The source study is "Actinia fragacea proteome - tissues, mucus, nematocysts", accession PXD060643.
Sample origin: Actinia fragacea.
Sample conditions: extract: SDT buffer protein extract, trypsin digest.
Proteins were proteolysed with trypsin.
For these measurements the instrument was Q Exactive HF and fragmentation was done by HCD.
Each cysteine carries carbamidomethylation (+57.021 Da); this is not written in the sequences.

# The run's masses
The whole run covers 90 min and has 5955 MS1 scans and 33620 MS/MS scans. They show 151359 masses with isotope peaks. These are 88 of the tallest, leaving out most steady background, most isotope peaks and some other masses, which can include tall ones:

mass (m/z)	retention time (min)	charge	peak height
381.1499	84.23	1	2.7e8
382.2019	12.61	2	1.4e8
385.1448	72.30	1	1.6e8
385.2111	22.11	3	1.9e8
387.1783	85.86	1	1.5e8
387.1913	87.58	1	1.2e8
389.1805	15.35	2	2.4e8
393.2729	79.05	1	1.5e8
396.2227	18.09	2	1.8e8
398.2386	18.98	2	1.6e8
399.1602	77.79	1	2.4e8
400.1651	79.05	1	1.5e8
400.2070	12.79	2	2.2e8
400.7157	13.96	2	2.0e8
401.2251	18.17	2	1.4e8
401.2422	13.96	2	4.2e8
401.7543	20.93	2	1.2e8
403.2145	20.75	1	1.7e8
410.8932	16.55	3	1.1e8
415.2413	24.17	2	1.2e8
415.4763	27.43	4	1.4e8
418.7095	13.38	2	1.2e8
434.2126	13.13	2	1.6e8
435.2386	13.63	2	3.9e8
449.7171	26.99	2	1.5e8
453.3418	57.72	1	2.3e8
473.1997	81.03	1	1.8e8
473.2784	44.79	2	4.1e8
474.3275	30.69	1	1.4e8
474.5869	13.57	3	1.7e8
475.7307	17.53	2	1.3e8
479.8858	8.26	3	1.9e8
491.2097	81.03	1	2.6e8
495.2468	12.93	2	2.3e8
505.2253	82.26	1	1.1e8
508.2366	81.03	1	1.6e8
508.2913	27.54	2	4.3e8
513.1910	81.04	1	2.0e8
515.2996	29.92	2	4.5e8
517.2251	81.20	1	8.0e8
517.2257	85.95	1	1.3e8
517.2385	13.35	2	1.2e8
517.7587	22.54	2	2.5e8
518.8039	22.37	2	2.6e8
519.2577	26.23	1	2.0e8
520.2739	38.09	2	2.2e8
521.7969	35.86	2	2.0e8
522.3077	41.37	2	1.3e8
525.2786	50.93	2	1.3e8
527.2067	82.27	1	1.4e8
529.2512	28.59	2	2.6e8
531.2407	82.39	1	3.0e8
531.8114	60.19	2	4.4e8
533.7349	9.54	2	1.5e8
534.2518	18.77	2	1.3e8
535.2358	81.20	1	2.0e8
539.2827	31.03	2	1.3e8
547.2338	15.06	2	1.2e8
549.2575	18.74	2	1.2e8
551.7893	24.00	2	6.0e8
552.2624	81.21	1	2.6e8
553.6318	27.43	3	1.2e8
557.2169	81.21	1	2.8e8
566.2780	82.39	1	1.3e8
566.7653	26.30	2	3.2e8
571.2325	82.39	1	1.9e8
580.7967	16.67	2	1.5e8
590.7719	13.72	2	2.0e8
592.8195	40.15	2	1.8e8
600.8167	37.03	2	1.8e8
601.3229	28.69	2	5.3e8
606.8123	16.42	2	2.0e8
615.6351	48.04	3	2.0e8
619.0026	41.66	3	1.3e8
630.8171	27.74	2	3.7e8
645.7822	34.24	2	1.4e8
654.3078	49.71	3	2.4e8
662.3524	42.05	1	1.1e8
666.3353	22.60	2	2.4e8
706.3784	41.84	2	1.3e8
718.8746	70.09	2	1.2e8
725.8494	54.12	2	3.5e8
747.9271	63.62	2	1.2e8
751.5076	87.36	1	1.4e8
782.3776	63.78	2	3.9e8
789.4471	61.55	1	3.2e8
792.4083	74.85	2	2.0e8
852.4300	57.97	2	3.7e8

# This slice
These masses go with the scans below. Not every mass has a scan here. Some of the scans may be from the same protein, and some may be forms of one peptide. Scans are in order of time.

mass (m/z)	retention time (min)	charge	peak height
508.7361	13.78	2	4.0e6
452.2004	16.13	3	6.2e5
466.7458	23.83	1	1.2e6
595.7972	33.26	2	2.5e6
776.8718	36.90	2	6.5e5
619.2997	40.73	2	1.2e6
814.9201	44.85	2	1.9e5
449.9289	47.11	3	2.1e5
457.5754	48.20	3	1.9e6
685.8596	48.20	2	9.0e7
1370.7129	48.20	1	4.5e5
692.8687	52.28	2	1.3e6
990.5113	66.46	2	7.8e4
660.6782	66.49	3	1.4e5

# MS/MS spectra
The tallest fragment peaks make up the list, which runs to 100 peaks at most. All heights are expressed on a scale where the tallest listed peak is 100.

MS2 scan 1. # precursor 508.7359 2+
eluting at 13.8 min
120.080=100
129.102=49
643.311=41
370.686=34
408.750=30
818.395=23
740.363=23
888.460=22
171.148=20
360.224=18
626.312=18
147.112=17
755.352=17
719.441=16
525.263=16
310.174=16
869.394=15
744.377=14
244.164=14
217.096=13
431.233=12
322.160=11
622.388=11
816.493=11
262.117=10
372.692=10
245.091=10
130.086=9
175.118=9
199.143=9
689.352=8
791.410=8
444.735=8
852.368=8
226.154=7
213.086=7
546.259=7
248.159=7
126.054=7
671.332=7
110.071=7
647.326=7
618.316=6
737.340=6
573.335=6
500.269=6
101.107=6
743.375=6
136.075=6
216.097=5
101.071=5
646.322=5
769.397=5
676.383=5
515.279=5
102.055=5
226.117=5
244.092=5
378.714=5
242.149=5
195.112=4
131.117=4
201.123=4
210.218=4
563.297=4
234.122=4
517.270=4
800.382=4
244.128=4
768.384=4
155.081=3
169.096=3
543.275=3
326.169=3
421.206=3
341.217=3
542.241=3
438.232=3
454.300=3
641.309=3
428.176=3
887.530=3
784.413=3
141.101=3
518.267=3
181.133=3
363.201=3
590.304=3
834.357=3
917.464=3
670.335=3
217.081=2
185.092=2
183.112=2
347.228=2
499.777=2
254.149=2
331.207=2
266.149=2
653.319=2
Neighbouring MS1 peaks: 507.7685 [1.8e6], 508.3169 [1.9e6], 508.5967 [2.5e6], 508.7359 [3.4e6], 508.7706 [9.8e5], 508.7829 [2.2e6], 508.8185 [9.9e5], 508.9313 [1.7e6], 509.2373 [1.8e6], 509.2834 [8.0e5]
Peak assignments: y1+ +K = 147.112 | y2+ +Y = 310.174 | y3+ +Q = 438.232 | y4+ +S = 525.263 | y5+ +T = 626.312 | y6+ +E = 755.352 | y7+ +N = 869.394 | b2+ +FN = 262.117 | y1-H2O+ = 129.102 | y1-NH3+ = 130.086 | y3-NH3+ = 421.206 | y6-H2O+ = 737.340 | y7-NH3+ = 852.368 | b2-NH3+ = 245.091 | a2+ = 234.122 | imm. Q = 101.071 | imm. K = 101.107 | imm. E = 102.055 | imm. F = 120.080 | imm. Y = 136.075
First choice: FNETSQYK, almost certain, 99%
Source protein: Leucine zipper transcription factor-like protein 1 (LOC116298142, A0A6P8IBW7, Actinia tenebrosa)
Apparently also in the isolation window: KAPPPAPLPK (2+, m/z 508.32): y2+ = 244.164 | y4+ = 454.300 | y6+ = 622.388 | y7+ = 719.441 | y8+ = 816.493 | y9+ = 887.530

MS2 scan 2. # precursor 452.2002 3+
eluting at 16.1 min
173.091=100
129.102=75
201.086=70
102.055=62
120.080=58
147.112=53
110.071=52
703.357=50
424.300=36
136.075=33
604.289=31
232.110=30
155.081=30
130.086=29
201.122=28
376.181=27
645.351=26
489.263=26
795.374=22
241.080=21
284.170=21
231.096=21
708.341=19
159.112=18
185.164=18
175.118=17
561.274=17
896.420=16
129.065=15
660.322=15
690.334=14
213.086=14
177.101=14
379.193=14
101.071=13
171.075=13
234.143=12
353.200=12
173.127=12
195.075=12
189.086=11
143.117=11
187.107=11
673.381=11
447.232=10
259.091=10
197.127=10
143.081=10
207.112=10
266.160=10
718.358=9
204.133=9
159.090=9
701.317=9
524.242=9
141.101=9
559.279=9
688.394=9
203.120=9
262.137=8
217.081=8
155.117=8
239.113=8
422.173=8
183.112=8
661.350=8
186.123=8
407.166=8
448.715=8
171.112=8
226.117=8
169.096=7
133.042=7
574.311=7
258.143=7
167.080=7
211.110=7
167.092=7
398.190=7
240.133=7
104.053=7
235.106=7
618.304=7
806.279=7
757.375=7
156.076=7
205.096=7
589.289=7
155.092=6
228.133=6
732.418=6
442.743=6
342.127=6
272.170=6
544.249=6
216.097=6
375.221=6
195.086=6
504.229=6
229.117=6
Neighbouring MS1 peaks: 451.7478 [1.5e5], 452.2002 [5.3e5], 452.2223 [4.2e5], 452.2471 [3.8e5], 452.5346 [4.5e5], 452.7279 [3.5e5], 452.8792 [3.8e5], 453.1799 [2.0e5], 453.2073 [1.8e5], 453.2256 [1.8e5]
Peak assignments: y1+ +K = 147.112 | y2+ +H = 284.170 | y3+ +Y = 447.232 | y4+ +N = 561.274 | y5+ +F = 708.341 | y6+ +S = 795.374 | y6++ = 398.190 | y7+ +T = 896.420 | y7++ = 448.715 | b2+ +AE = 201.086 | y1-H2O+ = 129.102 | y1-NH3+ = 130.086 | y2-H2O+ = 266.160 | y4-NH3+ = 544.249 | y8-H2O++ = 504.229 | a2+ = 173.091 | imm. E = 102.055 | imm. H = 110.071 | imm. F = 120.080 | imm. Y = 136.075
First choice: AEEETSFNYHK, almost certain, 99%
Source protein: Structural maintenance of chromosomes protein (LOC116286877, A0A6P8H0W8, Actinia tenebrosa)

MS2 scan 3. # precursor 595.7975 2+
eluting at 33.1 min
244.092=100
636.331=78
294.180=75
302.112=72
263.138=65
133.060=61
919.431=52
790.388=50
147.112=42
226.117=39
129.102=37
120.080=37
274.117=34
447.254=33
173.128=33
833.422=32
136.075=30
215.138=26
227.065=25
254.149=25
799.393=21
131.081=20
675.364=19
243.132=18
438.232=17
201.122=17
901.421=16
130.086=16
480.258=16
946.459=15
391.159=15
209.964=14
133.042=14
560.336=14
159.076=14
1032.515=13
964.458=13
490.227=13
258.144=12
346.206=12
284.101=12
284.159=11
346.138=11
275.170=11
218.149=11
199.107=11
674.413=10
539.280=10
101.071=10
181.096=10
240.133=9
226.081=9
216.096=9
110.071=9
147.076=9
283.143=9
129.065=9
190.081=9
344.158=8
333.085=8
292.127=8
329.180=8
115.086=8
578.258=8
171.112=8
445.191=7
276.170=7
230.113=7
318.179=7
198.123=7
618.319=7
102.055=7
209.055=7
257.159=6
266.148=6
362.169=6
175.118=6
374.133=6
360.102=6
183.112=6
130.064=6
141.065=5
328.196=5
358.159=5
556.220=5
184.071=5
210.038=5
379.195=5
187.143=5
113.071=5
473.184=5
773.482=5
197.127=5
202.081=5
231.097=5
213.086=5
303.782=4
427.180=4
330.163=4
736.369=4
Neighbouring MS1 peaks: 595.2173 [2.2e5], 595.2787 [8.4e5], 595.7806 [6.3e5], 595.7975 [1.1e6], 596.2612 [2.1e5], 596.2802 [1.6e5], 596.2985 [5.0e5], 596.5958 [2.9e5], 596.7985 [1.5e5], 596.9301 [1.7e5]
Peak assignments: y1+ +K = 147.112 | y2+ +A = 218.149 | y3+ +Q = 346.206 | y4+ +T = 447.254 | y5+ +I = 560.336 | y6+ +D = 675.364 | y7+ +D = 790.388 | y8+ +E = 919.431 | y9+ +L = 1032.515 | b2+ +AS = 159.076 | y1-H2O+ = 129.102 | y1-NH3+ = 130.086 | y2-NH3+ = 201.122 | y3-H2O+ = 328.196 | y3-NH3+ = 329.180 | y8-H2O+ = 901.421 | b2-H2O+ = 141.065 | b3-H2O+ = 254.149 | a2+ = 131.081 | internal SLE = 330.163 | internal LED = 358.159 | internal EDD = 360.102 | internal SLED = 445.191 | internal LEDD = 473.184 | imm. Q = 101.071 | imm. E = 102.055
First choice: ASLEDDITQAK, almost certain, 99%
Source protein: Leucine zipper transcription factor-like protein 1 (LOC116298142, A0A6P8IBW7, Actinia tenebrosa)

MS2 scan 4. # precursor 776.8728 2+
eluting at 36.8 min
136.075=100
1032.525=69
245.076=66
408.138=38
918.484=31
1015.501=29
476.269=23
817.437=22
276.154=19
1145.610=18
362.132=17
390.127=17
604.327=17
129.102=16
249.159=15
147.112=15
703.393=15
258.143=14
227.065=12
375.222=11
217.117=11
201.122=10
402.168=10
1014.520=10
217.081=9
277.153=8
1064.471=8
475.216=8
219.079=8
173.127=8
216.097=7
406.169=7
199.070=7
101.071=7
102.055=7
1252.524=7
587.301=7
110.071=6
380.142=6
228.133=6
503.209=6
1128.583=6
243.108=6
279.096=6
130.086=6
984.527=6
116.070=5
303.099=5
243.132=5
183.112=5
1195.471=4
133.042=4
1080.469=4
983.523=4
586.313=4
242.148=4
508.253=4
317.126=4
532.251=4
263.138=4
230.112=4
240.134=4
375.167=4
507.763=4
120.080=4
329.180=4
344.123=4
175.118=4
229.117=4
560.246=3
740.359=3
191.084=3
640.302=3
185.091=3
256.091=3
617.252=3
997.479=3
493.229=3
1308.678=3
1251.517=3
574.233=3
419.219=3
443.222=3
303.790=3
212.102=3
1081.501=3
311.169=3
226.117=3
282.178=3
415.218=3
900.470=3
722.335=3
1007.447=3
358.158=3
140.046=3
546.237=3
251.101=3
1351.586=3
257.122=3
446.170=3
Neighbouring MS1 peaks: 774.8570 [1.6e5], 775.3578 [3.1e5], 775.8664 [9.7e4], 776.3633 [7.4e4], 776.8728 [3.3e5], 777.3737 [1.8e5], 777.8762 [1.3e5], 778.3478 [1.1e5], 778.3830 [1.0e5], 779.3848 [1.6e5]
Peak assignments: y1+ +K = 147.112 | y2+ +E = 276.154 | y3+ +V = 375.222 | y4+ +T = 476.269 | y5+ +Q = 604.327 | y6+ +V = 703.393 | y7+ +N = 817.437 | y8+ +T = 918.484 | y9+ +N = 1032.525 | y10+ +L = 1145.610 | y11+ +Y = 1308.678 | b2+ +ED = 245.076 | b3+ +Y = 408.138 | y1-H2O+ = 129.102 | y1-NH3+ = 130.086 | y2-H2O+ = 258.143 | y5-H2O+ = 586.313 | y5-NH3+ = 587.301 | y8-H2O+ = 900.470 | y9-H2O+ = 1014.520 | y9-NH3+ = 1015.501 | y9-H2O++ = 507.763 | y9-NH3++ = 508.253 | y10-NH3+ = 1128.583 | b2-H2O+ = 227.065 | b3-H2O+ = 390.127 | b4-H2O+ = 503.209 | b5-H2O+ = 617.252 | a1+ = 102.055 | a2+ = 217.081 | a3+ = 380.142 | internal TV-CO = 173.127 | internal TV-H2O = 183.112 | internal TV = 201.122 | internal QT-H2O = 212.102 | internal NT = 216.097 | internal LN = 228.133 | internal VE = 229.117 | internal QT = 230.112 | internal YL-CO = 249.159 | internal DY-CO = 251.101 | internal YL = 277.153 | internal DY = 279.096 | internal LNT-H2O = 311.169 | internal LNT = 329.180 | internal LNTN = 443.222 | imm. Q = 101.071 | imm. Y = 136.075
First choice: EDYLNTNVQTVEK, almost certain, 99%
Source protein: Structural maintenance of chromosomes protein (LOC116286877, A0A6P8H0W8, Actinia tenebrosa)

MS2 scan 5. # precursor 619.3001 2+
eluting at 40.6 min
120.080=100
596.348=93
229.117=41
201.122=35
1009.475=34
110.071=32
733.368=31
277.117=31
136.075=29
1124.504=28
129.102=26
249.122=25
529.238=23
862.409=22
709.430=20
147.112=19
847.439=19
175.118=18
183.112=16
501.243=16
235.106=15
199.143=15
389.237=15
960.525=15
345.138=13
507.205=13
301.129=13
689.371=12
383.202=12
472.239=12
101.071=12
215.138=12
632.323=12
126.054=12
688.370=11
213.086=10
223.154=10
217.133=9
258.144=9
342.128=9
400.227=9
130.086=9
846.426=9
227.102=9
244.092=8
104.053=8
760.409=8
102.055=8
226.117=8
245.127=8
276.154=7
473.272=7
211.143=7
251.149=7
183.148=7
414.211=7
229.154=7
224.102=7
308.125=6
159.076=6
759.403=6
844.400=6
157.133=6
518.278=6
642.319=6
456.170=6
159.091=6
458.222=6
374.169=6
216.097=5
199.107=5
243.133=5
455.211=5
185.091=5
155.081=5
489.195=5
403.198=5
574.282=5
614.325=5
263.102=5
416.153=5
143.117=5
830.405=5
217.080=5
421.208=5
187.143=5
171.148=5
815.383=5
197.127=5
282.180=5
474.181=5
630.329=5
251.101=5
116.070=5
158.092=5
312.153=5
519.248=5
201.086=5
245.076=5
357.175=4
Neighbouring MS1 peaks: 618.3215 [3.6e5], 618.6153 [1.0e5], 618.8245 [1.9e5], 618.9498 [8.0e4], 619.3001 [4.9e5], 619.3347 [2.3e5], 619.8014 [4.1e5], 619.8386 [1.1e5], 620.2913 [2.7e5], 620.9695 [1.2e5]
Peak assignments: y1+ +K = 147.112 | y2+ +E = 276.154 | y3+ +L = 389.237 | y4+ +E = 518.278 | y5+ +N = 632.323 | y6+ +T = 733.368 | y7+ +E = 862.409 | y8+ +F = 1009.475 | y9+ +D = 1124.504 | b2+ +ID = 229.117 | y1-H2O+ = 129.102 | y1-NH3+ = 130.086 | y2-H2O+ = 258.144 | y7-H2O+ = 844.400 | a2+ = 201.122 | internal ETN = 345.138 | internal NEL = 357.175 | internal TNEL = 458.222 | internal ETNE = 474.181 | imm. E = 102.055 | imm. F = 120.080
First choice: IDFETNELEK, almost certain, 99%
Source protein: Structural maintenance of chromosomes protein (LOC116286877, A0A6P8H0W8, Actinia tenebrosa)

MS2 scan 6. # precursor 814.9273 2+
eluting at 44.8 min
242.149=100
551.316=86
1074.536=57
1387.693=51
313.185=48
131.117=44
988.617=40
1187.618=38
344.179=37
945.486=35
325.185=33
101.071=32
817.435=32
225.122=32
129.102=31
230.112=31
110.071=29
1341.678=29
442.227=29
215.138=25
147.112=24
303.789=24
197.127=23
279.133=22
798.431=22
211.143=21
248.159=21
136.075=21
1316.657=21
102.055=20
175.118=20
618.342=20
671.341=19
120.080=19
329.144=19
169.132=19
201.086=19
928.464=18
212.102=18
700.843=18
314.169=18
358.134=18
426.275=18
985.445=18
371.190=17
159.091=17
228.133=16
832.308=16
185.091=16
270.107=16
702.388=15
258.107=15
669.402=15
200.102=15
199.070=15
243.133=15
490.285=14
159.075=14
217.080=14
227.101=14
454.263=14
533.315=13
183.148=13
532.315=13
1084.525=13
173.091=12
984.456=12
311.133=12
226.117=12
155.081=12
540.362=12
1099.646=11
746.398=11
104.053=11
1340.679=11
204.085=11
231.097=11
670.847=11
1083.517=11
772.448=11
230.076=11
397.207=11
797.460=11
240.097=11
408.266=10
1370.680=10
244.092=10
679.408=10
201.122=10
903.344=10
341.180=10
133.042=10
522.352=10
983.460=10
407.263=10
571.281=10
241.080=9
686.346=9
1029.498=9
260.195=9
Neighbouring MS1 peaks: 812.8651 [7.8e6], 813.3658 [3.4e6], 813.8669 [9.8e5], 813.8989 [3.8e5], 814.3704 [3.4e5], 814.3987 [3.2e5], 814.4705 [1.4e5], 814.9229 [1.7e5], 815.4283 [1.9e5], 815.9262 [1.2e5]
Peak assignments: y1+ +K = 147.112 | y2+ +T = 248.159 | y4+ +EL = 490.285 | y5+ +Q = 618.342 | y6+ +Q = 746.398 | y7+ +A = 817.435 | y8+ +Q = 945.486 | y9+ +E = 1074.536 | y10+ +L = 1187.618 | y11+ +E = 1316.657 | y12+ +A = 1387.693 | b2+ +LQ = 242.149 | b3+ +A = 313.185 | b4+ +E = 442.227 | y1-H2O+ = 129.102 | y8-NH3+ = 928.464 | y12-NH3+ = 1370.680 | b2-NH3+ = 225.122 | internal QAE-H2O = 311.133 | internal AEL = 314.169 | internal QAE = 329.144 | internal ELT = 344.179 | internal LEQ = 371.190 | imm. Q = 101.071 | imm. E = 102.055
First choice: LQAELEQAQQELTK, almost certain, 99%
Source protein: Leucine zipper transcription factor-like protein 1 (LOC116298142, A0A6P8IBW7, Actinia tenebrosa)

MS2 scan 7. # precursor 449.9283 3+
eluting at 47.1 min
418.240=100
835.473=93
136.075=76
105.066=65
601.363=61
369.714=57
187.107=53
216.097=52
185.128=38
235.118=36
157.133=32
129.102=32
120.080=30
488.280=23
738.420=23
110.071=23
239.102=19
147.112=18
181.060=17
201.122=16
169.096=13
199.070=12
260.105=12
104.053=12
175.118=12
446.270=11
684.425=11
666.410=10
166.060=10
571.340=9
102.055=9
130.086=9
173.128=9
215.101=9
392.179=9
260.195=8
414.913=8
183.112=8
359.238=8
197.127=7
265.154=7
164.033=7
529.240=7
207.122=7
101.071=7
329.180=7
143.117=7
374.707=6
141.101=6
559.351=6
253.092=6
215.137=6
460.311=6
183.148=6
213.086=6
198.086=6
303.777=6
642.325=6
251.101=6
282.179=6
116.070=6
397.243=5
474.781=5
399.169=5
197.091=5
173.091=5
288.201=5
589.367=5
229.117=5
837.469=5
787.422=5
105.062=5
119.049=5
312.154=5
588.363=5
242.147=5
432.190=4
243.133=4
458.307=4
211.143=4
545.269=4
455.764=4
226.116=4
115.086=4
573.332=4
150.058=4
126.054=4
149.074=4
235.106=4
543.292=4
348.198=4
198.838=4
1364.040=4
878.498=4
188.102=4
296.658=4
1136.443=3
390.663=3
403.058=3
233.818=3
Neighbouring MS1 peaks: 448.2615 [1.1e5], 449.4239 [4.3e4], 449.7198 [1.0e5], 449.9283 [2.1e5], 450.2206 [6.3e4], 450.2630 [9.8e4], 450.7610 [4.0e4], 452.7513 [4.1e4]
Peak assignments: y1+ +R = 175.118 | y2+ +L = 288.201 | y3+ +A = 359.238 | y4+ +E = 488.280 | y5+ +L = 601.363 | y6+ +H = 738.420 | y6++ = 369.714 | y7+ +P = 835.473 | y7++ = 418.240 | y8++ +I = 474.781 | b2+ +SQ = 216.097 | b3+ +L = 329.180 | b2-H2O+ = 198.086 | b2-NH3+ = 199.070 | b3-NH3+ = 312.154 | a2+ = 188.102 | internal AIP = 282.179 | imm. Q = 101.071 | imm. E = 102.055 | imm. H = 110.071
First choice: SQLAIPHLEALR, almost certain, 99%
Source protein: Prefoldin subunit 5-like isoform X1 (LOC116289090, A0A6P8HGW3, Actinia tenebrosa)

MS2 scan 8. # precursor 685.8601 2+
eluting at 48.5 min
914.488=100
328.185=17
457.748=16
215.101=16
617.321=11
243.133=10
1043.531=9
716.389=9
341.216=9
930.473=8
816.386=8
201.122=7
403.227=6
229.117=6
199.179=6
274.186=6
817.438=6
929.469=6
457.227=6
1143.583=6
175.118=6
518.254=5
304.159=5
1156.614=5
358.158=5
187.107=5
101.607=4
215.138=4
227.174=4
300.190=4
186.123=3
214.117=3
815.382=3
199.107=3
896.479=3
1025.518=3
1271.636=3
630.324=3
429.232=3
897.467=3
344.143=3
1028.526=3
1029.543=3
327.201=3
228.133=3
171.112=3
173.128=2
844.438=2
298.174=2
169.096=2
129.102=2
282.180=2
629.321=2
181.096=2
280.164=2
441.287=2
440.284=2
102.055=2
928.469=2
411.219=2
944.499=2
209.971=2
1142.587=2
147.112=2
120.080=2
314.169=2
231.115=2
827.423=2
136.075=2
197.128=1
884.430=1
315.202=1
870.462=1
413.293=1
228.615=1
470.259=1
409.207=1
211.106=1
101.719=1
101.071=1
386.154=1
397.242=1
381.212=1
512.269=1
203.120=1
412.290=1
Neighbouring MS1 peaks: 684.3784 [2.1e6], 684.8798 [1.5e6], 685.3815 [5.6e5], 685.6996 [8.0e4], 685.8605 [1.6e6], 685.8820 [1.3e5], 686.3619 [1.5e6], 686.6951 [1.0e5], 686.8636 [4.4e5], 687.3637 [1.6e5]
Peak assignments: y1+ +R = 175.118 | y2+ +V = 274.186 | y3+ +E = 403.227 | y4+ +D = 518.254 | y5+ +V = 617.321 | y6+ +V = 716.389 | y7+ +T = 817.438 | y8+ +P = 914.488 | y8++ = 457.748 | y9+ +E = 1043.531 | y10+ +L = 1156.614 | y11+ +D = 1271.636 | b2+ +VD = 215.101 | b3+ +L = 328.185 | b4+ +E = 457.227 | y8-H2O+ = 896.479 | y8-NH3+ = 897.467 | y9-H2O+ = 1025.518 | a2+ = 187.107 | a3+ = 300.190 | a4+ = 429.232 | internal PT-CO = 171.112 | internal TV-CO = 173.128 | internal PT-H2O = 181.096 | internal PT = 199.107 | internal TV = 201.122 | internal LE-CO = 215.138 | internal DL = 229.117 | internal LE = 243.133 | internal PTV-H2O = 280.164 | internal PTV = 298.174 | internal VVD = 314.169 | internal VDE = 344.143 | internal DLE = 358.158 | internal PTVV = 397.242 | internal PTVVD = 512.269 | imm. E = 102.055
First choice: VDLEPTVVDEVR, almost certain, 99%
Source protein: Tubulin alpha chain (LOC116296994, A0A6P8HZX0, Actinia tenebrosa)

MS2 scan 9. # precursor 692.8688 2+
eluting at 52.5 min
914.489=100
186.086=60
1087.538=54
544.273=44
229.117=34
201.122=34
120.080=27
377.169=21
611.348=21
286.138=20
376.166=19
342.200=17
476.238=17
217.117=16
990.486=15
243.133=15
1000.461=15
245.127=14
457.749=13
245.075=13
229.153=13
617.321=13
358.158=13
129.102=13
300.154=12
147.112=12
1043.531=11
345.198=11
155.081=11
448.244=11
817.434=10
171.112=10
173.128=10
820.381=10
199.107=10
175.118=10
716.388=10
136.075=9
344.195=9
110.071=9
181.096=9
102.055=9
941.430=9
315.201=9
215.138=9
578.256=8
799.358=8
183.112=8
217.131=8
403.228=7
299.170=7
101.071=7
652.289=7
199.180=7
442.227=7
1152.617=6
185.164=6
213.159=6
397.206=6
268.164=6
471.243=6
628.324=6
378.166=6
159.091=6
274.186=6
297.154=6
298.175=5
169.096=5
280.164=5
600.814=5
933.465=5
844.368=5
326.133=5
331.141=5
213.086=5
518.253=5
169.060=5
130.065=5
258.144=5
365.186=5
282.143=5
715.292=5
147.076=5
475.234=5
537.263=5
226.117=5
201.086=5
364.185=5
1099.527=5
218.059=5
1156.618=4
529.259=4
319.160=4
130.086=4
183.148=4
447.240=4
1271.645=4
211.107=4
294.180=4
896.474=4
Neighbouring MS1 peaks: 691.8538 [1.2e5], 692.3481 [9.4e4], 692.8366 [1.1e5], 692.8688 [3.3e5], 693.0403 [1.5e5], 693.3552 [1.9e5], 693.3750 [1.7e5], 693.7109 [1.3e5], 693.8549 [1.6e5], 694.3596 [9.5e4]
Peak assignments: y1+ +R = 175.118 | y2+ +V = 274.186 | y3+ +E = 403.228 | y4+ +D = 518.253 | y5+ +V = 617.321 | y6+ +V = 716.388 | y7+ +T = 817.434 | y8+ +P = 914.489 | y8++ = 457.749 | y9+ +E = 1043.531 | y10+ +L = 1156.618 | y11+ +D = 1271.645 | b2+ +ID = 229.117 | b3+ +L = 342.200 | b4+ +E = 471.243 | y8-H2O+ = 896.474 | b2-H2O+ = 211.107 | a2+ = 201.122 | internal PTV-H2O = 280.164 | internal PTV = 298.175 | internal DLE = 358.158 | imm. E = 102.055
First choice: IDLEPTVVDEVR, almost certain, 99%
Source protein: a variant or close relative of Tubulin alpha chain (LOC116296994, A0A6P8HZX0, Actinia tenebrosa)

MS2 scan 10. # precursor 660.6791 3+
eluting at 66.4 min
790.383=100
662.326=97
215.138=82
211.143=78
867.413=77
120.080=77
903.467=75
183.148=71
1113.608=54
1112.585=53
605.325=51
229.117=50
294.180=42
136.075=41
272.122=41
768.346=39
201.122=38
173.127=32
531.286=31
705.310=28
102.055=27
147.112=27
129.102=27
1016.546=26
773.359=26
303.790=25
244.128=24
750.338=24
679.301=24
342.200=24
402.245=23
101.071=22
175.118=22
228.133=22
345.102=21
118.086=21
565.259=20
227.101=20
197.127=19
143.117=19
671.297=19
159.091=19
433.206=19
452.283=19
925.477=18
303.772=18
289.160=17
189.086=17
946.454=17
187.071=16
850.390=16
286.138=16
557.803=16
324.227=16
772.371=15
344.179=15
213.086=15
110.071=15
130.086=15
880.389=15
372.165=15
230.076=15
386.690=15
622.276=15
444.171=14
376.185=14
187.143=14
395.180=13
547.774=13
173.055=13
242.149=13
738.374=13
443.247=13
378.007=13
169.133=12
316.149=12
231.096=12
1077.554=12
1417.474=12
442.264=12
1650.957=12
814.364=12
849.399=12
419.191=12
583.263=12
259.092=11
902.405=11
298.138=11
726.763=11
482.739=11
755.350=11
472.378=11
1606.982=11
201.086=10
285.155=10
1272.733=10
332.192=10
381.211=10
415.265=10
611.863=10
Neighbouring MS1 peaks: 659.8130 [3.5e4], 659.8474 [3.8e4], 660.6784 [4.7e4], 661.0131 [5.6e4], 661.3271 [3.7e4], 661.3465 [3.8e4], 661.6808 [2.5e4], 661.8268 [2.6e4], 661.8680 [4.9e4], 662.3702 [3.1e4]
Peak assignments: y1+ +R = 175.118 | y2+ +N = 289.160 | y3+ +I = 402.245 | y4+ +E = 531.286 | y5+ +M = 662.326 | y6+ +Q = 790.383 | y7+ +L = 903.467 | y8+ +L = 1016.546 | y9+ +P = 1113.608 | b2+ +EP = 227.101 | b5+ +LNE = 583.263 | b8+ +GGA = 768.346 | b9+ +V = 867.413 | b11+ +PL = 1077.554 | y6-H2O+ = 772.371 | y6-NH3+ = 773.359 | y6-H2O++ = 386.690 | b5-H2O+ = 565.259 | b6-H2O+ = 622.276 | b7-H2O+ = 679.301 | b8-H2O+ = 750.338 | b9-H2O+ = 849.399 | b9-NH3+ = 850.390 | b10-H2O+ = 946.454 | a1+ = 102.055 | internal GAV = 228.133 | internal GGAV = 285.155 | internal PLL = 324.227 | internal PLLQ = 452.283 | imm. Q = 101.071
First choice: EPLNEGGAVPLLQMEINR, almost certain, 99%
Source protein: Leucine zipper transcription factor-like protein 1 (LOC116298142, A0A6P8IBW7, Actinia tenebrosa)

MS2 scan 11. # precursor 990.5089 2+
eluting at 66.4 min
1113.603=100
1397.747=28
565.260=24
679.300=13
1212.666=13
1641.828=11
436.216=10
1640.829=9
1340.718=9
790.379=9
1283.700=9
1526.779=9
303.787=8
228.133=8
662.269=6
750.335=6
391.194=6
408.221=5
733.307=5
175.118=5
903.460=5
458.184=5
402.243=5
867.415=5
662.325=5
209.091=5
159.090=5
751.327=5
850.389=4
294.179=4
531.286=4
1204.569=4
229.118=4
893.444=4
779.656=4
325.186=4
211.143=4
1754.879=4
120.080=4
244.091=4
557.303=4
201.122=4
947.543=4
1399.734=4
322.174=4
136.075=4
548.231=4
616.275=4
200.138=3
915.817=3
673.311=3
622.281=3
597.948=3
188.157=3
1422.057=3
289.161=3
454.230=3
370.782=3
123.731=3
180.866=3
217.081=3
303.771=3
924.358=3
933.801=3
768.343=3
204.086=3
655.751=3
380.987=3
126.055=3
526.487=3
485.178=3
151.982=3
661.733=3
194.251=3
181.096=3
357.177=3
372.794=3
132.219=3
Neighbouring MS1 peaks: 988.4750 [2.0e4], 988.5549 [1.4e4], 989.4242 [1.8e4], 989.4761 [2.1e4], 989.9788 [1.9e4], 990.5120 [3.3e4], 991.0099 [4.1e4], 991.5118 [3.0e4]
The same neutral mass as scan 10, in a different charge state and at about the same time. Shared peaks include scan 10's y1+, y2+, y3+, y4+, y5+, y6+, y7+ and y9+.
Peak assignments: y1+ +R = 175.118 | y2+ +N = 289.161 | y3+ +I = 402.243 | y4+ +E = 531.286 | y5+ +M = 662.325 | y6+ +Q = 790.379 | y7+ +L = 903.460 | y9+ +PL = 1113.603 | y9++ = 557.303 | y10+ +V = 1212.666 | y11+ +A = 1283.700 | y12+ +G = 1340.718 | y13+ +G = 1397.747 | y14+ +E = 1526.779 | y15+ +N = 1640.829 | b4+ = 454.230 | b8+ = 768.343 | b9+ +V = 867.415 | b2-H2O+ = 209.091 | b3-H2O+ = 322.174 | b4-H2O+ = 436.216 | b5-H2O+ = 565.260 | b6-H2O+ = 622.281 | b7-H2O+ = 679.300 | b8-H2O+ = 750.335 | b8-NH3+ = 751.327 | b9-NH3+ = 850.389 | internal LN-CO = 200.138 | internal PL = 211.143 | internal LN = 228.133 | internal NE = 244.091 | internal PLN = 325.186 | internal LNE = 357.177 | y15+ isotope = 1641.828
First choice: EPLNEGGAVPLLQMEINR, almost certain, 99%
Source protein: Leucine zipper transcription factor-like protein 1 (LOC116298142, A0A6P8IBW7, Actinia tenebrosa)

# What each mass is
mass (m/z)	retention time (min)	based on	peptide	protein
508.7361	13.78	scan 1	FNETSQYK	Leucine zipper transcription factor-like protein 1 (A0A6P8IBW7)
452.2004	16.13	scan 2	AEEETSFNYHK	Structural maintenance of chromosomes protein (A0A6P8H0W8)
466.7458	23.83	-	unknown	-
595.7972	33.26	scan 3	ASLEDDITQAK	Leucine zipper transcription factor-like protein 1 (A0A6P8IBW7)
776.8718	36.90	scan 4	EDYLNTNVQTVEK	Structural maintenance of chromosomes protein (A0A6P8H0W8)
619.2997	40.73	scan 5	IDFETNELEK	Structural maintenance of chromosomes protein (A0A6P8H0W8)
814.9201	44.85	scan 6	LQAELEQAQQELTK	Leucine zipper transcription factor-like protein 1 (A0A6P8IBW7)
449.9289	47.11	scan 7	SQLAIPHLEALR	Prefoldin subunit 5-like isoform X1 (A0A6P8HGW3)
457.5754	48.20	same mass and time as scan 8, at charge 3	VDLEPTVVDEVR	Tubulin alpha chain (A0A6P8HZX0)
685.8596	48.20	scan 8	VDLEPTVVDEVR	Tubulin alpha chain (A0A6P8HZX0)
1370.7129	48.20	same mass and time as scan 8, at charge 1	VDLEPTVVDEVR	Tubulin alpha chain (A0A6P8HZX0)
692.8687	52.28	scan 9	IDLEPTVVDEVR	a variant or close relative of Tubulin alpha chain (A0A6P8HZX0)
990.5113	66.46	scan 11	EPLNEGGAVPLLQMEINR	Leucine zipper transcription factor-like protein 1 (A0A6P8IBW7)
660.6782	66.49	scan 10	EPLNEGGAVPLLQMEINR	Leucine zipper transcription factor-like protein 1 (A0A6P8IBW7)

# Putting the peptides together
- Scans 1, 3, 6, 10 and 11: 4 peptides of Leucine zipper transcription factor-like protein 1 (LOC116298142, A0A6P8IBW7, Actinia tenebrosa). These scans cover residues 142-159, 238-248, 254-267 and 269-276 of its 303 residues.
- Scans 2, 4 and 5: 3 peptides of Structural maintenance of chromosomes protein (LOC116286877, A0A6P8H0W8, Actinia tenebrosa). These scans cover residues 178-188, 437-449 and 859-868 of its 1231 residues.
- Scans 8 and 9: 2 peptides of Tubulin alpha chain (LOC116296994, A0A6P8HZX0, Actinia tenebrosa) or of its close relatives.